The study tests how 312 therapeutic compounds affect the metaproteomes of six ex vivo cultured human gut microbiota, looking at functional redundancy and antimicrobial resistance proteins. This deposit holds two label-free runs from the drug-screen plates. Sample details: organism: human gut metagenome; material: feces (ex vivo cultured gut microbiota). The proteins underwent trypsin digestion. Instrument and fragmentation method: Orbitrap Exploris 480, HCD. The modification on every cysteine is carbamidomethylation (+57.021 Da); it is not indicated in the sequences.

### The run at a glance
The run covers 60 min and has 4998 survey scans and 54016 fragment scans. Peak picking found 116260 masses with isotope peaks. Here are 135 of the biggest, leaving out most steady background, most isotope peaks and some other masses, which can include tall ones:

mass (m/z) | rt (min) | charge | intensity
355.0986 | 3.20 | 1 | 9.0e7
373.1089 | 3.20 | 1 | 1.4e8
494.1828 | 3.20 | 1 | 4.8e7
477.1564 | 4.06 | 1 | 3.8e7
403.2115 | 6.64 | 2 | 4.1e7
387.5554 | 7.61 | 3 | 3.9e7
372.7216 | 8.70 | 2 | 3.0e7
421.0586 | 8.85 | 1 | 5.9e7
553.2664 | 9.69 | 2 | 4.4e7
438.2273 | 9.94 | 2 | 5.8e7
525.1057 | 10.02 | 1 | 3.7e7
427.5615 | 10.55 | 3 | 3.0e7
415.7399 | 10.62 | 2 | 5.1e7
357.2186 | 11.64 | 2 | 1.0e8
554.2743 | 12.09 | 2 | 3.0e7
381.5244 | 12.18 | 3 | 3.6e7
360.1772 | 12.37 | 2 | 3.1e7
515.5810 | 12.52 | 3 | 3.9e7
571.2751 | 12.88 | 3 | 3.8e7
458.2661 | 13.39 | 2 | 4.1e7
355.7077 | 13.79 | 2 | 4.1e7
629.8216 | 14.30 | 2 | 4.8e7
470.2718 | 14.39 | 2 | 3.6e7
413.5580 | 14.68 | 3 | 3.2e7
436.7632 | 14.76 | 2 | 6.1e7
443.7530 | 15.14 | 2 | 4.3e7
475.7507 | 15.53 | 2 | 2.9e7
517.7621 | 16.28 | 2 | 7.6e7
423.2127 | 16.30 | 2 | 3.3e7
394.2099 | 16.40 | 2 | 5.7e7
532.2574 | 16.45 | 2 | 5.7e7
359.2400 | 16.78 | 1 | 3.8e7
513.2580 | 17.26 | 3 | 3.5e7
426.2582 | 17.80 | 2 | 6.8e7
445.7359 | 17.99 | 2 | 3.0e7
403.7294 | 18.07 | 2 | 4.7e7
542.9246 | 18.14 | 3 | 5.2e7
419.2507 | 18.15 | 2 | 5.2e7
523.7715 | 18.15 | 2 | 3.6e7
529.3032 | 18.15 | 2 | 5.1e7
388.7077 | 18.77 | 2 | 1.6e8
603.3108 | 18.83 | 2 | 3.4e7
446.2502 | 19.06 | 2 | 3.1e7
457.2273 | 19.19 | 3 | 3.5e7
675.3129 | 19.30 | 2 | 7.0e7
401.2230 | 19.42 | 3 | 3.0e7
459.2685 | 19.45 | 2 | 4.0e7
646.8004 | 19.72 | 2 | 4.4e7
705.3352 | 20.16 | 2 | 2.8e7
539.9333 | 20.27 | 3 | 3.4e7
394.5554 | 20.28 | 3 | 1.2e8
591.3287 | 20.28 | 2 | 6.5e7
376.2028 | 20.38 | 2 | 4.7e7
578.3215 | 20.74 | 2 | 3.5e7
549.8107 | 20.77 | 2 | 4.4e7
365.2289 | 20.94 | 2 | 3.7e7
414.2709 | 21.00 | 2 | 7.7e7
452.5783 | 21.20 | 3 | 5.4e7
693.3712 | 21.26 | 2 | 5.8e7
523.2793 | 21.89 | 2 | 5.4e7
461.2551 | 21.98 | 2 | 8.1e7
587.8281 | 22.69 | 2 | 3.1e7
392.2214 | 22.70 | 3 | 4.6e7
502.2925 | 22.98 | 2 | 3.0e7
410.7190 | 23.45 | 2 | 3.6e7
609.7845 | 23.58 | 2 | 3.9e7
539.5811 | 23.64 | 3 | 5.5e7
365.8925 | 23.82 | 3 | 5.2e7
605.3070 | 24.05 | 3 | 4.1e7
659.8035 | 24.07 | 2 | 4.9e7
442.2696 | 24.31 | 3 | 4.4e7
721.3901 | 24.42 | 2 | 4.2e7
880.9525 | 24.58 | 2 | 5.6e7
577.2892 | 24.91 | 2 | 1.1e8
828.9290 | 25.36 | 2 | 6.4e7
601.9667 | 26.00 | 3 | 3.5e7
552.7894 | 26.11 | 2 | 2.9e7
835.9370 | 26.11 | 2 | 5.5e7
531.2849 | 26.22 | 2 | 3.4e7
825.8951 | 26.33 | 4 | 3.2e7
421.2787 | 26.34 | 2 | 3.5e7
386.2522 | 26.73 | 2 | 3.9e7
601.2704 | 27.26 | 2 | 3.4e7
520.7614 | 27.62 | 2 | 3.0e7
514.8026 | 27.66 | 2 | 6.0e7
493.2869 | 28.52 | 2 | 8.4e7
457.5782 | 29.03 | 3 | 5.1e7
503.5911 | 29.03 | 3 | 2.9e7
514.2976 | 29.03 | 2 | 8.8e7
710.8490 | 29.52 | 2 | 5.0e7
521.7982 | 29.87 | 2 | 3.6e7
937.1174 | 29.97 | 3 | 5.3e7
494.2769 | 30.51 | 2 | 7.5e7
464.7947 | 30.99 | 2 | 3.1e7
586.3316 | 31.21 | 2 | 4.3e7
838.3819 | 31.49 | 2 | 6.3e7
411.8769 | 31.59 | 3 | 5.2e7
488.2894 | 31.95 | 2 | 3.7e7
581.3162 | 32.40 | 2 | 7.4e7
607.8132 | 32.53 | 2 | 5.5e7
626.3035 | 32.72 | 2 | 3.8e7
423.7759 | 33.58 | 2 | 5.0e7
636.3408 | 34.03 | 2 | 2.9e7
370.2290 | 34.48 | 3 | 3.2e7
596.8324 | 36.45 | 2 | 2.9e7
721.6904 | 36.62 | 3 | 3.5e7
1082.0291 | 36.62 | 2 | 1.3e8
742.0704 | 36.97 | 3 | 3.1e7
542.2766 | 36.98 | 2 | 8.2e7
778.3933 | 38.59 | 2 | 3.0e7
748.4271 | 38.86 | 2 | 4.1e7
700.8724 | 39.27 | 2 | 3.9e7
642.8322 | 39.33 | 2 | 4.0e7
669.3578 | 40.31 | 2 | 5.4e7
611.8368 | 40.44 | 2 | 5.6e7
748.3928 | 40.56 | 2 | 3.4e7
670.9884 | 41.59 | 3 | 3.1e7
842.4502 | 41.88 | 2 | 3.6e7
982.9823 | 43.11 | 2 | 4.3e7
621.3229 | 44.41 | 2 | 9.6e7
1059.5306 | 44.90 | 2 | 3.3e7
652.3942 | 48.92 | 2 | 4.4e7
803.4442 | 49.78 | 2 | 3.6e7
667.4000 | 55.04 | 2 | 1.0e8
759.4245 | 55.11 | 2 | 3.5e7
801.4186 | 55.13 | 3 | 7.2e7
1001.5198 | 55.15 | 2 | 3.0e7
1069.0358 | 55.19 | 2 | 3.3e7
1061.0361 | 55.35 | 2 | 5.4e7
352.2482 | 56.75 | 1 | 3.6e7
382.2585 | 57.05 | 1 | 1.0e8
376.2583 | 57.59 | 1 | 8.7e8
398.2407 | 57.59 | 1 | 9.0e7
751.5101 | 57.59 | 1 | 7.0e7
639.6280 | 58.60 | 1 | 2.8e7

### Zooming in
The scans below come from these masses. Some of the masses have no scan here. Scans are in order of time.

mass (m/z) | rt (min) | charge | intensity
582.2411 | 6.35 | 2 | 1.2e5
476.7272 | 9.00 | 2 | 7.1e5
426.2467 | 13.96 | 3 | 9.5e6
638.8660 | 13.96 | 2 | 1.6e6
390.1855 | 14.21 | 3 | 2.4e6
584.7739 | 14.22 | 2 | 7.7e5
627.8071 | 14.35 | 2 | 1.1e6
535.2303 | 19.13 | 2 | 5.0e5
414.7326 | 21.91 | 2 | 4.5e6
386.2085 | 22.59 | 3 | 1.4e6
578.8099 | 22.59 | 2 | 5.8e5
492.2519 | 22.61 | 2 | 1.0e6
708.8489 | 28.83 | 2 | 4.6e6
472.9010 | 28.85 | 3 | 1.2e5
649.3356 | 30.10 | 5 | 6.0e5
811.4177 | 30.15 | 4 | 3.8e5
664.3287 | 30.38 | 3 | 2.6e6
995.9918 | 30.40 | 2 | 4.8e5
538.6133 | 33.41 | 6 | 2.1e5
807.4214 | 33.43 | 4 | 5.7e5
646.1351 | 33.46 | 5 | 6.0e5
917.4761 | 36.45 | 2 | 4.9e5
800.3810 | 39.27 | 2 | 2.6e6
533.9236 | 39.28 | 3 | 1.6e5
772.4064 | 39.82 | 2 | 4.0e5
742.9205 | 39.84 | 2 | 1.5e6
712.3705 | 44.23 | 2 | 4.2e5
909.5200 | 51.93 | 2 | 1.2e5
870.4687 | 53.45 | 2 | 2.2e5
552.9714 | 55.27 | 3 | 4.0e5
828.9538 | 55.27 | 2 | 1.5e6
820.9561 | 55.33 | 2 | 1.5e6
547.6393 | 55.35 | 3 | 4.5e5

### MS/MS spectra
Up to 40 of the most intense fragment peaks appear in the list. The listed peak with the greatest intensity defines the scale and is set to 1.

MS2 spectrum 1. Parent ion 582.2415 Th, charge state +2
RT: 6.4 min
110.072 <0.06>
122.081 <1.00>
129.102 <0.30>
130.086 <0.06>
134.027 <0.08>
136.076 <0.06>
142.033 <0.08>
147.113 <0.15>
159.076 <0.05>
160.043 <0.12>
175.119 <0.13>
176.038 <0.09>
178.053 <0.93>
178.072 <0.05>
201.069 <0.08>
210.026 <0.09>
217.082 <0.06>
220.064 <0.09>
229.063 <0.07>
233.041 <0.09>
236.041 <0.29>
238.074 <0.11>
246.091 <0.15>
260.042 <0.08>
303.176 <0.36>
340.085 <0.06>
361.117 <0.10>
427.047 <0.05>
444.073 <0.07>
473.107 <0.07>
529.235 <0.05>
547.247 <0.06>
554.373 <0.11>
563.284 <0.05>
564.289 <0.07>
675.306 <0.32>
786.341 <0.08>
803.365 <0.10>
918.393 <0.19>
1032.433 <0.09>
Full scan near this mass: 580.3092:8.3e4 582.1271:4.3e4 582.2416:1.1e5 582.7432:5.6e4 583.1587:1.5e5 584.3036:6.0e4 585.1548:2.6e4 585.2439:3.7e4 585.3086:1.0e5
Putative peptide: no confident match

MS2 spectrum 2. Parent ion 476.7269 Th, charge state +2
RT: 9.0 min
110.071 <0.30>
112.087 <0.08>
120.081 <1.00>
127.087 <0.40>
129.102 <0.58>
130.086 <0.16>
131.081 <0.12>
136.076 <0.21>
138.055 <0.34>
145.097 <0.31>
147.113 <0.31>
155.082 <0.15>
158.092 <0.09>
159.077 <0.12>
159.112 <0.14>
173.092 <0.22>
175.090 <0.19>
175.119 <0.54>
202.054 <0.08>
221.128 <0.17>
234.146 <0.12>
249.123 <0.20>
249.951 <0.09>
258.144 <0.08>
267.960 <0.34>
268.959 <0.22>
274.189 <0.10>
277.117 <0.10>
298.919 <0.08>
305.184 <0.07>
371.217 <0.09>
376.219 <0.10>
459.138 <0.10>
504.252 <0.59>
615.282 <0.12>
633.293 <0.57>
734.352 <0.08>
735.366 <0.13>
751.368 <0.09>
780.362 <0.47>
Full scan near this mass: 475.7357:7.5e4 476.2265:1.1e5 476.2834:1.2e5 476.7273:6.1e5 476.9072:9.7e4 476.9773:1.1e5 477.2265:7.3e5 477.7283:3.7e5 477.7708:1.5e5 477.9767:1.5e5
Putative peptide: unidentified

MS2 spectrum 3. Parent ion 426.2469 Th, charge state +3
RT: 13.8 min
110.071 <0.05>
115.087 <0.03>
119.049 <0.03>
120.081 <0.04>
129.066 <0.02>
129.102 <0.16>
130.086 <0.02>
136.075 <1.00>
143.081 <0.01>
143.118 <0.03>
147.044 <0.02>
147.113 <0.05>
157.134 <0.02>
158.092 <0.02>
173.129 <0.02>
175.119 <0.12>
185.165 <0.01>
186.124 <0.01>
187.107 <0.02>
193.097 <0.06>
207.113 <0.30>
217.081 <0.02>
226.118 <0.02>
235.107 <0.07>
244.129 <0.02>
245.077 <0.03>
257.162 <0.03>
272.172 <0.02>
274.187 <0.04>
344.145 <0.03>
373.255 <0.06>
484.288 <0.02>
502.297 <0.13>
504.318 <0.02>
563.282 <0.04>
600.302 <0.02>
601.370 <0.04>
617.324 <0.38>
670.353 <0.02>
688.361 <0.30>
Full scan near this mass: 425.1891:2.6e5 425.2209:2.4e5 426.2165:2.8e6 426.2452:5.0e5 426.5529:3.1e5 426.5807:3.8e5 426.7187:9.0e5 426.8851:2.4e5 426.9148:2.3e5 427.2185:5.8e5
Putative peptide: GYDKVLPTQKK
Chance of being right: 90%
Matched peaks: 147.113 = y1; 504.318 = y4; 601.370 = y5; 563.282 = b5; 129.102 = y1-H2O; 130.086 = y1-NH3; 193.097 = a2; 136.075 = imm Y

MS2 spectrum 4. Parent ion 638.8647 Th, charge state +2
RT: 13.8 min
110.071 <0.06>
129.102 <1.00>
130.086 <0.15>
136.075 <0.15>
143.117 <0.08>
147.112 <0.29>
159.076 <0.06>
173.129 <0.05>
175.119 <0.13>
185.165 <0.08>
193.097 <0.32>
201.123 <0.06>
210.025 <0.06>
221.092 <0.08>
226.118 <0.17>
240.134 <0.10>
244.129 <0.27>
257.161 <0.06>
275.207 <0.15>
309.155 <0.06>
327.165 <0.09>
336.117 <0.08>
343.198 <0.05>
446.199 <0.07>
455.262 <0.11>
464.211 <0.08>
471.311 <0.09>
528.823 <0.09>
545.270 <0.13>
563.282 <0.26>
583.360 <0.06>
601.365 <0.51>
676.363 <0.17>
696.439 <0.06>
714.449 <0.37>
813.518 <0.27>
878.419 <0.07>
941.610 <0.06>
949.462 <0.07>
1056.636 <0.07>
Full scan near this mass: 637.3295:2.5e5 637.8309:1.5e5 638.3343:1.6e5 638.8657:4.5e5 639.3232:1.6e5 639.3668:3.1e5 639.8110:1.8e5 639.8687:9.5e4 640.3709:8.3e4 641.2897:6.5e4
Same neutral mass as scan 3, at another charge and at about the same time. Recurring here: that scan's b5, y1 and y5.
Putative peptide: GYDKVLPTQKK
Chance of being right: 99%
Matched peaks: 147.112 = y1; 275.207 = y2; 601.365 = y5; 714.449 = y6; 813.518 = y7; 941.610 = y8; 471.311 = y8++; 1056.636 = y9; 528.823 = y9++; 221.092 = b2; 336.117 = b3; 464.211 = b4; 563.282 = b5; 676.363 = b6; 129.102 = y1-H2O; 130.086 = y1-NH3; 583.360 = y5-H2O; 696.439 = y6-H2O; 446.199 = b4-H2O; 545.270 = b5-H2O; 193.097 = a2; 244.129 = int(DK); 257.161 = int(QK); 309.155 = int(PTQ-H2O); 327.165 = int(PTQ); 343.198 = int(DKV); 455.262 = int(PTQK); 136.075 = imm Y

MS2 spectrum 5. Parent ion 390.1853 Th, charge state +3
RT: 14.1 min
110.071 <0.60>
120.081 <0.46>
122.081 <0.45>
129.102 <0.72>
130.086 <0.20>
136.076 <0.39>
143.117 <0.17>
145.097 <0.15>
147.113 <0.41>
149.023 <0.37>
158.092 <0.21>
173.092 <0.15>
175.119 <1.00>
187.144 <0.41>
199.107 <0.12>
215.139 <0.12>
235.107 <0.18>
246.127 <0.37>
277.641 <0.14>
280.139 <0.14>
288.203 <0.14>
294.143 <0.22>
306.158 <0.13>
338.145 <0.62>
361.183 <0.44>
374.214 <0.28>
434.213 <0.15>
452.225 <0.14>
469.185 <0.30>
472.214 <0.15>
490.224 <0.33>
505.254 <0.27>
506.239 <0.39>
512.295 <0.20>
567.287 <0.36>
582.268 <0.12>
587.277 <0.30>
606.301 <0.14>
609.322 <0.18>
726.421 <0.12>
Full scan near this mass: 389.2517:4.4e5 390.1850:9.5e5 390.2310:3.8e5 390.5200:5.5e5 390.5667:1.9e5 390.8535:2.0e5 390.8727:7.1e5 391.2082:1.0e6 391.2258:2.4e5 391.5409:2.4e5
Putative peptide: AEHMIPEGER
Chance of being right: 99%
Matched peaks: 175.119 = y1; 361.183 = y3; 490.224 = y4; 587.277 = y5; 294.143 = y5++; 338.145 = b3; 469.185 = b4; 582.268 = b5; 158.092 = y1-NH3; 472.214 = y4-H2O; 173.092 = a2; 110.071 = imm H
Probable co-eluting peptide: AAHATITMQAR, charge 3, m/z 390.87; its peaks: 280.139 = b3; 374.214 = y3; 452.225 = b5; 505.254 = y4; 606.301 = y5

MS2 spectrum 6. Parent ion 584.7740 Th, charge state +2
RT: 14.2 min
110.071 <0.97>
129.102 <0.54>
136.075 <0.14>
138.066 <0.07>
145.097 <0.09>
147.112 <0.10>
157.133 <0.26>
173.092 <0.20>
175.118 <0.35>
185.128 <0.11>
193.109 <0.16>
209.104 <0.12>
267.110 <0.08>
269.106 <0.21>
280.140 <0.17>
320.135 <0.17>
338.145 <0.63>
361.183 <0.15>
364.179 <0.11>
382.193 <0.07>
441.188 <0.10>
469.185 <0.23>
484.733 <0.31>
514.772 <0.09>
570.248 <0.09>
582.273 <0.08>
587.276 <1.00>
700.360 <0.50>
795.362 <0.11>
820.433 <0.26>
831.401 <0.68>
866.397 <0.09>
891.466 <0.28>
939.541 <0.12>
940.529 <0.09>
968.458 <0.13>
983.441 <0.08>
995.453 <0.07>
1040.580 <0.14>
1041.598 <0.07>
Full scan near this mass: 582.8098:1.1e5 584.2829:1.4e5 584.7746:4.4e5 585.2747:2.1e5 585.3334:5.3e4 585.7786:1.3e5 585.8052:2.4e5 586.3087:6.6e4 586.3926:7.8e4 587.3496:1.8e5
The same neutral mass as scan 5, at another charge and at about the same time. The peaks in common include that scan's b3, b4, b5, y1, y3 and y5.
Putative peptide: AEHMIPEGER
Chance of being right: 99%
Matched peaks: 175.118 = y1; 361.183 = y3; 587.276 = y5; 700.360 = y6; 831.401 = y7; 968.458 = y8; 484.733 = y8++; 338.145 = b3; 469.185 = b4; 582.273 = b5; 570.248 = y5-NH3; 320.135 = b3-H2O; 173.092 = a2; 441.188 = a4; 267.110 = int(EH); 269.106 = int(HM); 382.193 = int(HMI); 110.071 = imm H

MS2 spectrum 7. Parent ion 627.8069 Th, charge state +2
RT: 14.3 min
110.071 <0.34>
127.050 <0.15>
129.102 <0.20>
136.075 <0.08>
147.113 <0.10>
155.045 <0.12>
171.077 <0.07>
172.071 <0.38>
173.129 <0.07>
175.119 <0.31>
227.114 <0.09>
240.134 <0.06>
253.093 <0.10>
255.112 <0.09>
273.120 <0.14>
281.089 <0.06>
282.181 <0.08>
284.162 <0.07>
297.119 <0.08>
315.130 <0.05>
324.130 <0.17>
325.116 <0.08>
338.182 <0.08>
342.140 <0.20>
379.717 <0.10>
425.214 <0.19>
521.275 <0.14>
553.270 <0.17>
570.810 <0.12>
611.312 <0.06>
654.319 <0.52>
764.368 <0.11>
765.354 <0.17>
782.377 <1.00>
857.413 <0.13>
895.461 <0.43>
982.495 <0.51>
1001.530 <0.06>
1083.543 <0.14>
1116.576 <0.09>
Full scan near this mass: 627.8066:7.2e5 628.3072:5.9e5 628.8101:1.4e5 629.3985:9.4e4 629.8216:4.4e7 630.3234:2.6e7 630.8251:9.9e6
Putative peptide: GNTSIQTQSYR
Chance of being right: 99%
Matched peaks: 175.119 = y1; 338.182 = y2; 425.214 = y3; 553.270 = y4; 654.319 = y5; 782.377 = y6; 895.461 = y7; 982.495 = y8; 1083.543 = y9; 172.071 = b2; 273.120 = b3; 764.368 = y6-H2O; 765.354 = y6-NH3; 155.045 = b2-NH3; 255.112 = b3-H2O; 342.140 = b4-H2O; 136.075 = imm Y

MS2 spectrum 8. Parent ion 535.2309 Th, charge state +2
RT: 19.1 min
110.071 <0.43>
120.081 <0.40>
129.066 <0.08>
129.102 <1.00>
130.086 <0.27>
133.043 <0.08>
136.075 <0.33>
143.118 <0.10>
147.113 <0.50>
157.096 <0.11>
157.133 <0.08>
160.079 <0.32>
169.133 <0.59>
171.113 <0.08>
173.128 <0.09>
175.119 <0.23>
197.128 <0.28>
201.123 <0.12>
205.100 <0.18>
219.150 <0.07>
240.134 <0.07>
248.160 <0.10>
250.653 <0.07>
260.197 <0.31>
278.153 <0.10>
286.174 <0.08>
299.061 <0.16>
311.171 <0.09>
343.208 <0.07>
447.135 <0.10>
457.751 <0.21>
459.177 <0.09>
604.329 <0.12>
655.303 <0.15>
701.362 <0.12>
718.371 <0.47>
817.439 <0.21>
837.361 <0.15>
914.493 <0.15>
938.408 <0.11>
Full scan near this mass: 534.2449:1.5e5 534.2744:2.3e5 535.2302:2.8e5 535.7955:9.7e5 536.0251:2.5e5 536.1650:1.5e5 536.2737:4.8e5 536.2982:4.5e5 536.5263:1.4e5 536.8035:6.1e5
Putative peptide: MTTDDDIMK
Chance of being right: 99%
Matched peaks: 147.113 = y1; 278.153 = y2; 837.361 = y7; 938.408 = y8; 129.102 = y1-H2O; 130.086 = y1-NH3; 205.100 = a2
Probable co-eluting peptide: GVPVNSAADLK, charge 2, m/z 535.80; its peaks: 157.096 = b2; 260.197 = y2; 604.329 = y6; 718.371 = y7; 817.439 = y8; 914.493 = y9

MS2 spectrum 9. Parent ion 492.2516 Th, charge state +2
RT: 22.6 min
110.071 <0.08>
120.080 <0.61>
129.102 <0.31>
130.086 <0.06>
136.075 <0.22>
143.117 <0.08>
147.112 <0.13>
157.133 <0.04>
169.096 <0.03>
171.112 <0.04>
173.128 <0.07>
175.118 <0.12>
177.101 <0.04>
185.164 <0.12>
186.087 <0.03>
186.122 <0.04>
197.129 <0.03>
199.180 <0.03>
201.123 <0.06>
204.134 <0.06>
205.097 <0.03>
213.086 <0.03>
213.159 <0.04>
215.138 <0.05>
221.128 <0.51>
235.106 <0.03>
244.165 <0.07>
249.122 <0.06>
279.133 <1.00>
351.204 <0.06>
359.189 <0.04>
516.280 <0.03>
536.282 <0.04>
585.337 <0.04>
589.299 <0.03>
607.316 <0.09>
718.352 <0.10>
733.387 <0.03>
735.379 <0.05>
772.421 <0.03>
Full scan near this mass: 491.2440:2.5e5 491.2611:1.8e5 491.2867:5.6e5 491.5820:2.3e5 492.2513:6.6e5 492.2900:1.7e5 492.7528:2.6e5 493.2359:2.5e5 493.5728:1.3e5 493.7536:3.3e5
Putative peptide: TFQAANFGK
Chance of being right: 99%
Matched peaks: 147.112 = y1; 204.134 = y2; 351.204 = y3; 536.282 = y5; 607.316 = y6; 735.379 = y7; 249.122 = b2; 129.102 = y1-H2O; 130.086 = y1-NH3; 186.122 = y2-H2O; 718.352 = y7-NH3; 221.128 = a2; 120.080 = imm F

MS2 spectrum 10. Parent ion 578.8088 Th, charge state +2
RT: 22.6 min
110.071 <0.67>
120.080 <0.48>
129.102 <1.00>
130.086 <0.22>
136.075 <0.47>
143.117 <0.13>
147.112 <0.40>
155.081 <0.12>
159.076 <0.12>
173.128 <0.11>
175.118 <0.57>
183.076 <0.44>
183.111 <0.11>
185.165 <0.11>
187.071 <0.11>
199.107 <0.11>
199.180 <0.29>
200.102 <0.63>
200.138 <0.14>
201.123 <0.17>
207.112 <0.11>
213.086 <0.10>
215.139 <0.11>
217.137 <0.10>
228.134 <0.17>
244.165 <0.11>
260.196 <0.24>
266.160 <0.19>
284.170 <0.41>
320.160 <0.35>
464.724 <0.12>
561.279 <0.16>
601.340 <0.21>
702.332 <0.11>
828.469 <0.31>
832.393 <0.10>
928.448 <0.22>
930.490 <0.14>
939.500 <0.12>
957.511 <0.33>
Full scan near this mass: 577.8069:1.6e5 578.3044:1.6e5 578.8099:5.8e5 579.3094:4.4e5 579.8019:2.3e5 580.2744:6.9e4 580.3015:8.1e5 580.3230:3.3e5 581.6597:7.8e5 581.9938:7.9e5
Putative peptide: AQEGGIGFIHK
Chance of being right: 99%
Matched peaks: 147.112 = y1; 284.170 = y2; 601.340 = y5; 828.469 = y8; 957.511 = y9; 200.102 = b2; 129.102 = y1-H2O; 130.086 = y1-NH3; 266.160 = y2-H2O; 939.500 = y9-H2O; 183.076 = b2-NH3; 159.076 = int(EG-CO); 187.071 = int(EG); 228.134 = int(GGI); 110.071 = imm H; 120.080 = imm F

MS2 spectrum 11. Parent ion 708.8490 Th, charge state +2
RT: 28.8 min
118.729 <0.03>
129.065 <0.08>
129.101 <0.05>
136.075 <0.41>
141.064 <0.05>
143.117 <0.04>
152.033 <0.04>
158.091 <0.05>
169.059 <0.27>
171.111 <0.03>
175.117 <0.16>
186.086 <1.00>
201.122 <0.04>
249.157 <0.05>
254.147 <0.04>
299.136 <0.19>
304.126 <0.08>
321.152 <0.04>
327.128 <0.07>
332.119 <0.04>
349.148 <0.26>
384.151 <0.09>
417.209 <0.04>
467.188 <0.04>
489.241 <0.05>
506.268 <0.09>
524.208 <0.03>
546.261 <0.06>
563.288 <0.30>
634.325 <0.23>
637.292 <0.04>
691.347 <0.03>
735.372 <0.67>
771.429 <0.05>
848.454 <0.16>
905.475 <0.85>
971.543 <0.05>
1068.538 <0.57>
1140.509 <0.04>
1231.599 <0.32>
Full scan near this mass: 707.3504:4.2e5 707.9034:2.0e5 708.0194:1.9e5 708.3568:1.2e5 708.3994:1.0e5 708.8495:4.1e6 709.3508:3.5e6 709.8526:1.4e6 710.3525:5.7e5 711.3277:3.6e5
Putative peptide: GQYYGITAGPAYR
Chance of being right: 99%
Matched peaks: 175.117 = y1; 506.268 = y4; 563.288 = y5; 634.325 = y6; 735.372 = y7; 848.454 = y8; 905.475 = y9; 1068.538 = y10; 1231.599 = y11; 186.086 = b2; 349.148 = b3; 489.241 = y4-NH3; 546.261 = y5-NH3; 169.059 = b2-NH3; 332.119 = b3-NH3; 158.091 = a2; 321.152 = a3; 129.065 = int(AG); 143.117 = int(GI-CO); 171.111 = int(GI); 299.136 = int(YY-CO); 327.128 = int(YY); 384.151 = int(YYG); 136.075 = imm Y

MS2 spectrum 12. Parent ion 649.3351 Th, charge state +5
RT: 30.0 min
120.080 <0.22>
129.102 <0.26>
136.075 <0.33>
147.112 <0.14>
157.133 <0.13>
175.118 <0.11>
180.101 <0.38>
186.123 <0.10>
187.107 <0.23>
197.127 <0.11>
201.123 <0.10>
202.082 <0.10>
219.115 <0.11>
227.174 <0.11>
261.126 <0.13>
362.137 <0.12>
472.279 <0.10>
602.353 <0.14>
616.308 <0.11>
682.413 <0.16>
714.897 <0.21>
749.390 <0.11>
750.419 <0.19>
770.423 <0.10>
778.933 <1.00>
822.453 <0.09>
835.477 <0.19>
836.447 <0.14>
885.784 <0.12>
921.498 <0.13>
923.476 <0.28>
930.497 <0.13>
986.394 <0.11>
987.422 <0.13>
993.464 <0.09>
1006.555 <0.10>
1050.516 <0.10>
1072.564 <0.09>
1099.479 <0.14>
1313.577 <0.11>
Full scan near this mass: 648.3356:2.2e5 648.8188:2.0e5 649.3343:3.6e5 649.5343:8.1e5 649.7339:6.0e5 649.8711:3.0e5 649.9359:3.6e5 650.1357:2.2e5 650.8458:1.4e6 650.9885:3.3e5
Putative peptide: IM[Oxidation]DVLGRPIDDCGDIGAEEVRPIHRPAPK
Chance of being right: 90%
Matched peaks: 147.112 = y1; 714.897 = y12++; 750.419 = y13++; 778.933 = y14++; 835.477 = y15++; 921.498 = y17++; 885.784 = y24+++; 923.476 = y25+++; 261.126 = b2; 129.102 = y1-H2O; 770.423 = y14-NH3++; 1050.516 = y19-NH3++; 197.127 = b2-CH4SO; 362.137 = int(M[Oxidation]DV)

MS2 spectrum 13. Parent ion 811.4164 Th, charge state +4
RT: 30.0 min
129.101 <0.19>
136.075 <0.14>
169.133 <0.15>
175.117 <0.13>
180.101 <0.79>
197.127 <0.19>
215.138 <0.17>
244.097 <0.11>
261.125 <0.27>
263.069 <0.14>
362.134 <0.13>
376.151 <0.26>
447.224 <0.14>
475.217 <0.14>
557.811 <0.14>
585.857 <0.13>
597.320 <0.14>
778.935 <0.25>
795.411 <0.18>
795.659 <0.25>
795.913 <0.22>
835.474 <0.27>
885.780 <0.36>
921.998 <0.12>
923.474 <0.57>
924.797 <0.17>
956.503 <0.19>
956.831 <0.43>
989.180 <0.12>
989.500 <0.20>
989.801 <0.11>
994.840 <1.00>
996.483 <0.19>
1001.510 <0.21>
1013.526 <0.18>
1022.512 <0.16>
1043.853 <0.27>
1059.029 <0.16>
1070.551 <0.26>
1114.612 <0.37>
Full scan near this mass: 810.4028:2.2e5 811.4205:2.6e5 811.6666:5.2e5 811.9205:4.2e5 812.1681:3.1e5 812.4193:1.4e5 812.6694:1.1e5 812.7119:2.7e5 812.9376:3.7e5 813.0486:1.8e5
Same neutral mass as scan 12, in a different charge state and at about the same time. The peaks in common include that scan's b2, y14++, y15++, y24+++ and y25+++.
Putative peptide: IM[Oxidation]DVLGRPIDDCGDIGAEEVRPIHRPAPK
Chance of being right: 90%
Matched peaks: 585.857 = y10++; 778.935 = y14++; 835.474 = y15++; 1001.510 = y18++; 1059.029 = y19++; 885.780 = y24+++; 923.474 = y25+++; 956.503 = y26+++; 994.840 = y27+++; 1043.853 = y28+++; 261.125 = b2; 376.151 = b3; 475.217 = b4; 129.101 = y1-H2O; 197.127 = b2-CH4SO; 447.224 = a4; 795.411 = precursor-CH4SO++++; 263.069 = int(M[Oxidation]D); 362.134 = int(M[Oxidation]DV); 795.659 = precursor-CH4SO++++ iso1; 795.913 = precursor-CH4SO++++ iso2; 956.831 = y26+++ iso1

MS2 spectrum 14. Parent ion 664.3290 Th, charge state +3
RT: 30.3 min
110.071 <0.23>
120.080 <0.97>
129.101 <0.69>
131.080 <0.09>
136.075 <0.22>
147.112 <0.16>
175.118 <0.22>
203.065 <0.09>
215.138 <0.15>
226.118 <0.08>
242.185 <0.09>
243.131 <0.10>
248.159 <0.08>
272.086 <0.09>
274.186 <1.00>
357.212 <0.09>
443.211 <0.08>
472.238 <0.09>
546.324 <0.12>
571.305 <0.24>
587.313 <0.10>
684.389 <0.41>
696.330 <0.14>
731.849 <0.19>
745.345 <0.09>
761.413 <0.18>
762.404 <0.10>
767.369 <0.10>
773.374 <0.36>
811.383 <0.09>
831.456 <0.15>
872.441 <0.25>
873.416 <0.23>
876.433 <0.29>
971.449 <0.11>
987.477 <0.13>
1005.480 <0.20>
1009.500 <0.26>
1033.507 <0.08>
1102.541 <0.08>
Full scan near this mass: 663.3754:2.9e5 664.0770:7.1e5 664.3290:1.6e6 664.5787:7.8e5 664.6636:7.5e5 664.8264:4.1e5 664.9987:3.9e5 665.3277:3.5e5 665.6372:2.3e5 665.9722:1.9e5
Putative peptide: LKDMEQQLEDGSAANLTK
Chance of being right: 99%
Matched peaks: 147.112 = y1; 248.159 = y2; 546.324 = y5; 761.413 = y8; 876.433 = y9; 1005.480 = y10; 242.185 = b2; 357.212 = b3; 745.345 = b6; 873.416 = b7; 129.101 = y1-H2O; 987.477 = y10-H2O

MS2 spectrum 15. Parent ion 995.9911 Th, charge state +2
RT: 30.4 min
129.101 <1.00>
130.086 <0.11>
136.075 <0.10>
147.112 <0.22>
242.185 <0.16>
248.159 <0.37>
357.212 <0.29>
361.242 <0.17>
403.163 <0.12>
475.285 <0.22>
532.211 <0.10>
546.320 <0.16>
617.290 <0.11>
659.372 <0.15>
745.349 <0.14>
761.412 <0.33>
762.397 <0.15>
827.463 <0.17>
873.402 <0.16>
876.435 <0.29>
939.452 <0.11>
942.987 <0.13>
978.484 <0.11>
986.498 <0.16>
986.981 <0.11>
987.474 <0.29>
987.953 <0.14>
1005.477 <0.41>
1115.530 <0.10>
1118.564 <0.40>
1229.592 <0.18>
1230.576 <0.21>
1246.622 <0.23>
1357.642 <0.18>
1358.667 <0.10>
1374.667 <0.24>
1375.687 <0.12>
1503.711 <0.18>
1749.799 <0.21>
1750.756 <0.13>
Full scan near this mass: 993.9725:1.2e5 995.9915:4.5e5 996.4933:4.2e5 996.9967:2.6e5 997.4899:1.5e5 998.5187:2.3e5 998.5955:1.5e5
Same neutral mass as scan 14, in a different charge state and at about the same time. The peaks in common include scan 14's b6, b7, y1, y2, y5, y8, y9 and y10.
Putative peptide: LKDMEQQLEDGSAANLTK
Chance of being right: 99%
Matched peaks: 147.112 = y1; 248.159 = y2; 361.242 = y3; 475.285 = y4; 546.320 = y5; 761.412 = y8; 876.435 = y9; 1005.477 = y10; 1118.564 = y11; 1246.622 = y12; 1374.667 = y13; 1503.711 = y14; 1749.799 = y16; 939.452 = y17++; 242.185 = b2; 357.212 = b3; 617.290 = b5; 745.349 = b6; 873.402 = b7; 986.498 = b8; 1115.530 = b9; 1230.576 = b10; 129.101 = y1-H2O; 130.086 = y1-NH3; 1229.592 = y12-NH3; 1357.642 = y13-NH3; 986.981 = precursor-H2O++; 987.474 = precursor-NH3++

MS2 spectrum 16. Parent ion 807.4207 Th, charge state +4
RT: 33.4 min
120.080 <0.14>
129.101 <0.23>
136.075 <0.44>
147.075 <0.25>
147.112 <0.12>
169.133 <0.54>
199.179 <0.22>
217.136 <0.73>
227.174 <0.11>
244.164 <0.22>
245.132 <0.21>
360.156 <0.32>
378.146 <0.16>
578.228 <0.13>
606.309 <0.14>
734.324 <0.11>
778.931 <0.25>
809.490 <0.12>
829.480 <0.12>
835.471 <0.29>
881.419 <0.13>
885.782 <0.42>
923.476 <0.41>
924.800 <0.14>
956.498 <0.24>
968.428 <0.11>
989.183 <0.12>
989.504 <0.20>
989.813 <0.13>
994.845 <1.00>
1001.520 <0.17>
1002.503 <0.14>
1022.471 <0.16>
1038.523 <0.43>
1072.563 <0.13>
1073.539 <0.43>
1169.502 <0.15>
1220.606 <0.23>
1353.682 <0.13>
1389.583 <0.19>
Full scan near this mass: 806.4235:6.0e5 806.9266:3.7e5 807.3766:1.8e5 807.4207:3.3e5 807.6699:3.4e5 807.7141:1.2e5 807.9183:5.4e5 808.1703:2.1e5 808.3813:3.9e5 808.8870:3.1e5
Against scan 13, the neutral mass is about 15.98 Da lighter. Shared peaks include scan 13's y14++, y15++, y18++, y24+++, y25+++, y26+++ and y27+++. Moved by the same mass, divided by the ion's charge: that scan's y28+++ to 1038.523.
Putative peptide: IMDVLGRPIDDCGDIGAEEVRPIHRPAPK
Chance of being right: 90%
Matched peaks: 147.112 = y1; 244.164 = y2; 778.931 = y14++; 835.471 = y15++; 1001.520 = y18++; 885.782 = y24+++; 923.476 = y25+++; 956.498 = y26+++; 994.845 = y27+++; 1038.523 = y28+++; 245.132 = b2; 360.156 = b3; 129.101 = y1-H2O; 217.136 = a2

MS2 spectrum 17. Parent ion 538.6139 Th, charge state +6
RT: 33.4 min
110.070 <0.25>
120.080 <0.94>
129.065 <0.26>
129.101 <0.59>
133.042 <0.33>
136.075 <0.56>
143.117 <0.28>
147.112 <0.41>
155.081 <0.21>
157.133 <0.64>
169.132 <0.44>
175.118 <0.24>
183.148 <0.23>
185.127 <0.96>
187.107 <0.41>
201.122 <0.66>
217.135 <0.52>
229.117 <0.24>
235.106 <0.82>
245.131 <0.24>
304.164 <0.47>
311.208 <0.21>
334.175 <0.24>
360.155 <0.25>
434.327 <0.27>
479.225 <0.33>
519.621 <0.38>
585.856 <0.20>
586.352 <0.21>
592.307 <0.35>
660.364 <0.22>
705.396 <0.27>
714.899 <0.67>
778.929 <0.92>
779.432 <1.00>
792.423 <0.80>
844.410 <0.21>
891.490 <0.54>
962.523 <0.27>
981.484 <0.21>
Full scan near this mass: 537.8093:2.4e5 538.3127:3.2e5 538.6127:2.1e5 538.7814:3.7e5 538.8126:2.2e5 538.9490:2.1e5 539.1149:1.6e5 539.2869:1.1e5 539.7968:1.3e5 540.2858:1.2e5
The same neutral mass as scan 16, at another charge and at about the same time. The peaks in common include scan 16's b2, b3, y1 and y14++.
Putative peptide: IMDVLGRPIDDCGDIGAEEVRPIHRPAPK
Chance of being right: 60%
Matched peaks: 147.112 = y1; 585.856 = y10++; 714.899 = y12++; 778.929 = y14++; 519.621 = y14+++; 245.131 = b2; 360.155 = b3; 129.101 = y1-H2O; 217.135 = a2; 110.070 = imm H; 133.042 = imm C(cam); 586.352 = y10++ iso1; 779.432 = y14++ iso1

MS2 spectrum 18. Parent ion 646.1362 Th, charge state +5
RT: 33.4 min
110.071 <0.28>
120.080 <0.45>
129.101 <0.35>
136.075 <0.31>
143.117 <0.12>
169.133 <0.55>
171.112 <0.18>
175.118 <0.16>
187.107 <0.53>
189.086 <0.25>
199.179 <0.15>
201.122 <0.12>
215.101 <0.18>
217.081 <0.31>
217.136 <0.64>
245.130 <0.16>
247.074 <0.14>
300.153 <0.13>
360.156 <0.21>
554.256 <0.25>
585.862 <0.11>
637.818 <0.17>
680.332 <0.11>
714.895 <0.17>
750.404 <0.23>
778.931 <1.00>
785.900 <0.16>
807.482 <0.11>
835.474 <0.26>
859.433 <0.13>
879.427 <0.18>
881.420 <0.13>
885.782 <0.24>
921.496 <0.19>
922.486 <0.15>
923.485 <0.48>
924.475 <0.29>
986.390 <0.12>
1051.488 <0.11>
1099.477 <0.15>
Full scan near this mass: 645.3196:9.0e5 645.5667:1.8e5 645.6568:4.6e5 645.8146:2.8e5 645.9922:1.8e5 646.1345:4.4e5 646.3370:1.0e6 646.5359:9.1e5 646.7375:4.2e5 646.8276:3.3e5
The same neutral mass as scan 16, in a different charge state and at about the same time. The peaks in common include that scan's b2, b3, y14++, y15++, y24+++ and y25+++.
Putative peptide: IMDVLGRPIDDCGDIGAEEVRPIHRPAPK
Chance of being right: 90%
Matched peaks: 585.862 = y10++; 714.895 = y12++; 778.931 = y14++; 835.474 = y15++; 921.496 = y17++; 885.782 = y24+++; 923.485 = y25+++; 245.130 = b2; 360.156 = b3; 129.101 = y1-H2O; 217.136 = a2; 110.071 = imm H

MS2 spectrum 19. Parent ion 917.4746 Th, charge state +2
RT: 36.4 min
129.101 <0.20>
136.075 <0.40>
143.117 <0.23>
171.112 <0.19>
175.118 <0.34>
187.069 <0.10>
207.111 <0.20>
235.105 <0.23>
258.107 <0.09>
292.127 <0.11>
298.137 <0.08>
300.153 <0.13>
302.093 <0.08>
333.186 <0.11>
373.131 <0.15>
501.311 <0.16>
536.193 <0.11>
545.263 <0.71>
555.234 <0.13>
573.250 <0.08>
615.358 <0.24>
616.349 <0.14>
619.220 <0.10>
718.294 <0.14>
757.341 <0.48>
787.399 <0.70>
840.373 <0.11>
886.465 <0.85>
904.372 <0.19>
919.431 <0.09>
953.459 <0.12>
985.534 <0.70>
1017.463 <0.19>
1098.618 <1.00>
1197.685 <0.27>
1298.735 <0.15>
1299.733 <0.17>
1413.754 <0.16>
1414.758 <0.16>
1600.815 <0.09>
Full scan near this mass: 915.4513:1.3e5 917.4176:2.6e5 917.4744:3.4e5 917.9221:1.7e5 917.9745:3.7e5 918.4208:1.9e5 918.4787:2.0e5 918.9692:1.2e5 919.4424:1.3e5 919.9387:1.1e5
Putative peptide: YAGEDTVLVVGDNNVIR
Chance of being right: 99%
Matched peaks: 175.118 = y1; 501.311 = y4; 615.358 = y5; 787.399 = y7; 886.465 = y8; 985.534 = y9; 1098.618 = y10; 1197.685 = y11; 1298.735 = y12; 1413.754 = y13; 235.105 = b2; 292.127 = b3; 536.193 = b5; 718.294 = b7-H2O; 207.111 = a2; 187.069 = int(GE); 258.107 = int(AGE); 302.093 = int(GED); 373.131 = int(AGED); 136.075 = imm Y; 1299.733 = y12 iso1; 1414.758 = y13 iso1
Probable co-eluting peptide: GIEASDMLLM[Oxidation]PDPDSAR, charge 2, m/z 917.42; its peaks: 171.112 = b2; 300.153 = b3; 333.186 = y3; 545.263 = y5; 573.250 = b6; 757.341 = y7; 904.372 = y8; 1017.463 = y9

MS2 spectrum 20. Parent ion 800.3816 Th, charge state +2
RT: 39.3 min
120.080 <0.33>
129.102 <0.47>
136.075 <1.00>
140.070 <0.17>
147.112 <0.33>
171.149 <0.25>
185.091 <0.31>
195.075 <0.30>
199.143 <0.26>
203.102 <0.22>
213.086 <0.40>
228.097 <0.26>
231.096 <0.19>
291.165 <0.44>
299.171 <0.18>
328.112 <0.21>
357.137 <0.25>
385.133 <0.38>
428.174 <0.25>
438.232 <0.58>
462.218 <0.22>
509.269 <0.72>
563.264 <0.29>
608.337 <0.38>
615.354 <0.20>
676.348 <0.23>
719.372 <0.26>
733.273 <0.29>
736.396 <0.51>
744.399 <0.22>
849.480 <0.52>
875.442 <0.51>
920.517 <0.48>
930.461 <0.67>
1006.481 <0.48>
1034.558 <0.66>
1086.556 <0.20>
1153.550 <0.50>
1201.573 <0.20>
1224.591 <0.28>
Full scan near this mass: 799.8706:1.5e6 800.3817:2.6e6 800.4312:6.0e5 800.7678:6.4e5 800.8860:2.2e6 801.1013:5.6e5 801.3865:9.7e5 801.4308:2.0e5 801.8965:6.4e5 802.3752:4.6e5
Putative peptide: ETDGYNAIQVAFGSK
Chance of being right: 99%
Matched peaks: 147.112 = y1; 291.165 = y3; 438.232 = y4; 509.269 = y5; 608.337 = y6; 736.396 = y7; 849.480 = y8; 920.517 = y9; 1034.558 = y10; 231.096 = b2; 129.102 = y1-H2O; 719.372 = y7-NH3; 213.086 = b2-H2O; 328.112 = b3-H2O; 385.133 = b4-H2O; 733.273 = b7-H2O; 203.102 = a2; 299.171 = int(NAI); 120.080 = imm F; 136.075 = imm Y

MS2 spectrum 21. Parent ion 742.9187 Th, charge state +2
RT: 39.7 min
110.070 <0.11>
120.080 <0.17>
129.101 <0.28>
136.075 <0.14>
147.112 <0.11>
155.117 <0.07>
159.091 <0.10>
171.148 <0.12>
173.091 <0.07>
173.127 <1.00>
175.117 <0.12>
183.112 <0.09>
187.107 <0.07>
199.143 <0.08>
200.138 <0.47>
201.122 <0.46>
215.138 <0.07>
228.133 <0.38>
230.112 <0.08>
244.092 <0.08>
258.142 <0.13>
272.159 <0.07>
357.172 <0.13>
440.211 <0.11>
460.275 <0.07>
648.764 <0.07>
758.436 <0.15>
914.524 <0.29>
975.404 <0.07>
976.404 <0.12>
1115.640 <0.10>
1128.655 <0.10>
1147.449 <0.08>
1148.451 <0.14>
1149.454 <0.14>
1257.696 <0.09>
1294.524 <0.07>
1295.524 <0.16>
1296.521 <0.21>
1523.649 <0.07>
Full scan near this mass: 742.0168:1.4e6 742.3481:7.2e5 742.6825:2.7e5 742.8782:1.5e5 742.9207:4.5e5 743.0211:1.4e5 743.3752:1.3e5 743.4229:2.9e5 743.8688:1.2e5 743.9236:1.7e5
Putative peptide: NLETIGVGQLALEK
Chance of being right: 90%
Matched peaks: 147.112 = y1; 460.275 = y4; 758.436 = y7; 914.524 = y9; 1128.655 = y11; 1257.696 = y12; 228.133 = b2; 357.172 = b3; 129.101 = y1-H2O; 258.142 = y2-H2O; 440.211 = b4-H2O; 200.138 = a2
Probable co-eluting peptide: TVATQSLNIFGDHSDVMACR, charge 3, m/z 741.35; its peaks: 175.117 = y1; 201.122 = b2; 272.159 = b3; 975.404 = y8; 1147.449 = y10; 1294.524 = y11

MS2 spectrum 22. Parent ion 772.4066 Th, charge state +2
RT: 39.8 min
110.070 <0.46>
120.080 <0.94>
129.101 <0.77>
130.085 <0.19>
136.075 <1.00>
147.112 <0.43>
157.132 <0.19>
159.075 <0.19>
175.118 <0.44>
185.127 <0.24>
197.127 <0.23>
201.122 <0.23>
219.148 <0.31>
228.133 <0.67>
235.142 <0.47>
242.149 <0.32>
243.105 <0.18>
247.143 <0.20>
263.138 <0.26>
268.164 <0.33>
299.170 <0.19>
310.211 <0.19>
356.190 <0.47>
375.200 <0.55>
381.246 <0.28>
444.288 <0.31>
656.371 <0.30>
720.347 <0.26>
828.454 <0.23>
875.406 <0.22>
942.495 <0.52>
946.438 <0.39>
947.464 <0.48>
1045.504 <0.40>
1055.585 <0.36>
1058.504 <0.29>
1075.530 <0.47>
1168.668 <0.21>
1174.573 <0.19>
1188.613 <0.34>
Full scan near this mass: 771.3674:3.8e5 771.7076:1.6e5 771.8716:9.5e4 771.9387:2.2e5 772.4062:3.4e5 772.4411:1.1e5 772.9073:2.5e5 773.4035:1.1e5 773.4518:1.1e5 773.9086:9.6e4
Putative peptide: AGVASIVAADAAEAAEK
Chance of being right: 90%
Matched peaks: 147.112 = y1; 875.406 = y9; 946.438 = y10; 1045.504 = y11; 228.133 = b3; 299.170 = b4; 129.101 = y1-H2O; 130.085 = y1-NH3

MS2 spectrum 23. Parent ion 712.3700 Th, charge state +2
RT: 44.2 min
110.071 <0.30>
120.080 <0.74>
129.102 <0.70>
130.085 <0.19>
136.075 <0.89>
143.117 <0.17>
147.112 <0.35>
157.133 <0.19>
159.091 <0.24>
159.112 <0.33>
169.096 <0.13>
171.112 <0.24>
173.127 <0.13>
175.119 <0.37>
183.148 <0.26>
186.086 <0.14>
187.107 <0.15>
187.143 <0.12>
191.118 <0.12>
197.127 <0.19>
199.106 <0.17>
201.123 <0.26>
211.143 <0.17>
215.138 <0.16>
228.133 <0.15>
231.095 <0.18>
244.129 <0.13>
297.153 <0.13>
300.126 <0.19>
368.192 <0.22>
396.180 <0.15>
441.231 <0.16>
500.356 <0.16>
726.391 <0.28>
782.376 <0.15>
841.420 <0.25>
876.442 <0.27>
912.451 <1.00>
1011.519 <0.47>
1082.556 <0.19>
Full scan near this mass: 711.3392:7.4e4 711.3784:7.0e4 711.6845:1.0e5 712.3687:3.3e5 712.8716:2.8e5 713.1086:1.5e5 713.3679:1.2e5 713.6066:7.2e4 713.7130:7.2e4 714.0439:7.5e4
Putative peptide: LGGNAVADFTVFGR
Chance of being right: 99%
Matched peaks: 175.119 = y1; 726.391 = y6; 841.420 = y7; 912.451 = y8; 1011.519 = y9; 1082.556 = y10; 171.112 = b2; 228.133 = b3; 143.117 = a2; 300.126 = int(GGNA); 120.080 = imm F

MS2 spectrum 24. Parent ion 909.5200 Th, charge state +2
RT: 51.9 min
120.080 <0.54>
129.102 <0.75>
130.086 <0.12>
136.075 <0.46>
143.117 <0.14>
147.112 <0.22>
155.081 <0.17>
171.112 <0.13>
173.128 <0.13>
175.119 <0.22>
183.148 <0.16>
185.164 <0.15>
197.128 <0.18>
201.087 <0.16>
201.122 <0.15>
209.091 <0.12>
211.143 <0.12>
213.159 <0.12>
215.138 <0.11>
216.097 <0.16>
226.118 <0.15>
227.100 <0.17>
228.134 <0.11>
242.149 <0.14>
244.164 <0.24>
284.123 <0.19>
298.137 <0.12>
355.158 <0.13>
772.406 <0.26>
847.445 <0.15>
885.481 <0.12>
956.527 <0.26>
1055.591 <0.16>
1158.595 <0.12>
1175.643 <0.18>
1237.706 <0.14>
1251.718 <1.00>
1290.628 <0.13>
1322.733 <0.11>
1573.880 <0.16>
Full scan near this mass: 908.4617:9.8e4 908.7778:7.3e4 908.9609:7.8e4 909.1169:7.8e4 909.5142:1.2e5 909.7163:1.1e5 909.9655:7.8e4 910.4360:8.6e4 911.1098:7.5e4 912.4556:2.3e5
Putative peptide: LVGPEAPVVALPSWLNR
Chance of being right: 99%
Matched peaks: 175.119 = y1; 772.406 = y6; 885.481 = y7; 956.527 = y8; 1055.591 = y9; 1251.718 = y11; 1322.733 = y12; 213.159 = b2; 185.164 = a2; 284.123 = int(GPE); 298.137 = int(PEA); 355.158 = int(GPEA)

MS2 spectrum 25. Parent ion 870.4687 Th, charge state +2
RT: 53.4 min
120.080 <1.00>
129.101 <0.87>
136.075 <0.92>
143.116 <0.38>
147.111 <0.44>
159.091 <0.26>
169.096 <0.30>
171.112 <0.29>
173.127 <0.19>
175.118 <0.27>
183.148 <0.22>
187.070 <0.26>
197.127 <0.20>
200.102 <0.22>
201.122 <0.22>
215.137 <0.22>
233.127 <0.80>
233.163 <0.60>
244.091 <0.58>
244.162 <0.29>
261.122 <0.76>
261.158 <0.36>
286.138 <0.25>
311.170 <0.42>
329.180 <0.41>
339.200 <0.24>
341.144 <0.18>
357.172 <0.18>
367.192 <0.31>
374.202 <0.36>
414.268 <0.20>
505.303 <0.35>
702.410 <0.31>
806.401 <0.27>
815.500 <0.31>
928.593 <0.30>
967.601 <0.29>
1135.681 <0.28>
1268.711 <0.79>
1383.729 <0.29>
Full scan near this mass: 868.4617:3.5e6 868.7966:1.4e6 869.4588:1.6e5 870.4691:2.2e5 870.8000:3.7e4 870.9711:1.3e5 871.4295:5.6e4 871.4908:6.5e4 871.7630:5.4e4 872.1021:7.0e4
Putative peptide: ADGIDPNELLNSLAAVK
Chance of being right: 99%
Matched peaks: 147.111 = y1; 702.410 = y7; 815.500 = y8; 1268.711 = y12; 1383.729 = y13; 187.070 = b2; 244.091 = b3; 357.172 = b4; 129.101 = y1-H2O; 329.180 = a4; 286.138 = int(DGI); 341.144 = int(PNE)

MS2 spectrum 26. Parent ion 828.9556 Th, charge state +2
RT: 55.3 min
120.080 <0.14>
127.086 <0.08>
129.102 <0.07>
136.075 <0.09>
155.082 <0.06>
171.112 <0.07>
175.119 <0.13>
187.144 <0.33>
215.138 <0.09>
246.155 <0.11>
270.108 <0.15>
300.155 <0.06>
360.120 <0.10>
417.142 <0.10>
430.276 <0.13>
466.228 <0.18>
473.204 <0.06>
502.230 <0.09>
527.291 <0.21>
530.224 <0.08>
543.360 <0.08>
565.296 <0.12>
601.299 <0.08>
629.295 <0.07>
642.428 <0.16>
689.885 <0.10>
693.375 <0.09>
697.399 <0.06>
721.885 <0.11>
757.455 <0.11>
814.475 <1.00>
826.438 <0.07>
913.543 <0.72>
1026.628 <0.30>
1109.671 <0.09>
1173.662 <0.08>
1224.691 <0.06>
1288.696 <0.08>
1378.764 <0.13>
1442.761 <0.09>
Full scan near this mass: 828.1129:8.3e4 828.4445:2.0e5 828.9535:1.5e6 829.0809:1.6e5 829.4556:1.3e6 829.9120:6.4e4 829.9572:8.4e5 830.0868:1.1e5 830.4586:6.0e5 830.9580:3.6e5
Putative peptide: TIGPDM[Oxidation]LVGDVIALAR
Chance of being right: 99%
Matched peaks: 175.119 = y1; 246.155 = y2; 430.276 = y4; 543.360 = y5; 642.428 = y6; 757.455 = y7; 814.475 = y8; 913.543 = y9; 1026.628 = y10; 1173.662 = y11; 1288.696 = y12; 693.375 = y13++; 1442.761 = y14; 721.885 = y14++; 215.138 = b2; 1109.671 = y11-CH4SO; 1224.691 = y12-CH4SO; 1378.764 = y14-CH4SO; 689.885 = y14-CH4SO++; 466.228 = b5-H2O; 187.144 = a2; 127.086 = int(GP-CO); 155.082 = int(GP); 171.112 = int(IG); 270.108 = int(GPD); 360.120 = int(PDM[Oxidation]); 417.142 = int(GPDM[Oxidation]); 473.204 = int(PDM[Oxidation]L); 629.295 = int(PDM[Oxidation]LVG)

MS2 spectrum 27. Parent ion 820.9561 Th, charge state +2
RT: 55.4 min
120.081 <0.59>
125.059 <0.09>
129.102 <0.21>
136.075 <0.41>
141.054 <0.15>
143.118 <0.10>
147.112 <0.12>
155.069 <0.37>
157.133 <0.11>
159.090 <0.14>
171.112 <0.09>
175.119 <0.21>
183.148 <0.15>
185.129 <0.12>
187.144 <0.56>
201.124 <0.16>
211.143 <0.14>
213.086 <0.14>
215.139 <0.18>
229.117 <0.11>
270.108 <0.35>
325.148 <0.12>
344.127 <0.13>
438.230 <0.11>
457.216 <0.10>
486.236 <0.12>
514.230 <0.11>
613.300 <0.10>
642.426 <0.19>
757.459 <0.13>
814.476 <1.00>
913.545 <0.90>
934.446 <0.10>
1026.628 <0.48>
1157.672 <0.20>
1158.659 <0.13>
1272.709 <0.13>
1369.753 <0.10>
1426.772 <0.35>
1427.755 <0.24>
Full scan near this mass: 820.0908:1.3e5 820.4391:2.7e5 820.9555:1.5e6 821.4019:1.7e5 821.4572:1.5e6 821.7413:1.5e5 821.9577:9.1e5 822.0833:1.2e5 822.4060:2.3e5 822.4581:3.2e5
Against scan 26, this peptide measures about 16.00 Da lighter. The peaks in common include scan 26's b2, y1, y6, y7, y8, y9 and y10. Moved by the same mass: scan 26's y11 to 1157.672, y12 to 1272.709, y14 to 1426.772.
Putative peptide: TIGPDMLVGDVIALAR
Chance of being right: 99%
Matched peaks: 175.119 = y1; 642.426 = y6; 757.459 = y7; 814.476 = y8; 913.545 = y9; 1026.628 = y10; 1157.672 = y11; 1272.709 = y12; 1369.753 = y13; 1426.772 = y14; 215.139 = b2; 187.144 = a2; 143.118 = int(IG-CO); 157.133 = int(IA-CO); 171.112 = int(IG); 185.129 = int(IA); 213.086 = int(PD); 270.108 = int(GPD); 344.127 = int(PDM); 613.300 = int(PDMLVG)

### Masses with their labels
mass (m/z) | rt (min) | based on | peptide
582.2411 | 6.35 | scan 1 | no label
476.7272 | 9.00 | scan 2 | no label
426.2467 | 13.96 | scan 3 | GYDKVLPTQKK
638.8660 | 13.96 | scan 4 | GYDKVLPTQKK
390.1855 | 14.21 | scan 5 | AEHMIPEGER
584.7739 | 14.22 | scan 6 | AEHMIPEGER
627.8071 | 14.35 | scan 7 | GNTSIQTQSYR
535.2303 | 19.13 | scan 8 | MTTDDDIMK
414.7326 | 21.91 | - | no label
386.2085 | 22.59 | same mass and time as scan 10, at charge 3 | AQEGGIGFIHK
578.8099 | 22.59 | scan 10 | AQEGGIGFIHK
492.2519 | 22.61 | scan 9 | TFQAANFGK
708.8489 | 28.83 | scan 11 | GQYYGITAGPAYR
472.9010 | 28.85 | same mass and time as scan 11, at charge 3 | GQYYGITAGPAYR
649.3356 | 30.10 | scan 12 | IM[Oxidation]DVLGRPIDDCGDIGAEEVRPIHRPAPK
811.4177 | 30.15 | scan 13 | IM[Oxidation]DVLGRPIDDCGDIGAEEVRPIHRPAPK
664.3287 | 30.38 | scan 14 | LKDMEQQLEDGSAANLTK
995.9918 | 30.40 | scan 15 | LKDMEQQLEDGSAANLTK
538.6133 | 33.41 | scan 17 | IMDVLGRPIDDCGDIGAEEVRPIHRPAPK (uncertain)
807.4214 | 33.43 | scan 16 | IMDVLGRPIDDCGDIGAEEVRPIHRPAPK
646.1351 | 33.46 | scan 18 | IMDVLGRPIDDCGDIGAEEVRPIHRPAPK
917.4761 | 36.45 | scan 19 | YAGEDTVLVVGDNNVIR
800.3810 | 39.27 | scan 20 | ETDGYNAIQVAFGSK
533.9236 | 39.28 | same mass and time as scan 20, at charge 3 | ETDGYNAIQVAFGSK
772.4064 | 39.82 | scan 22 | AGVASIVAADAAEAAEK
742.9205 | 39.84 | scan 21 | NLETIGVGQLALEK
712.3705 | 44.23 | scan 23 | LGGNAVADFTVFGR
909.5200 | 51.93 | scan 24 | LVGPEAPVVALPSWLNR
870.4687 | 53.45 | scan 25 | ADGIDPNELLNSLAAVK
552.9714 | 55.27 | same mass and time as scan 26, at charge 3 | TIGPDM[Oxidation]LVGDVIALAR
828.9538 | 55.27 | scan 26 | TIGPDM[Oxidation]LVGDVIALAR
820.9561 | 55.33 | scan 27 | TIGPDMLVGDVIALAR
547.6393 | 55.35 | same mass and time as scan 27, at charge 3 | TIGPDMLVGDVIALAR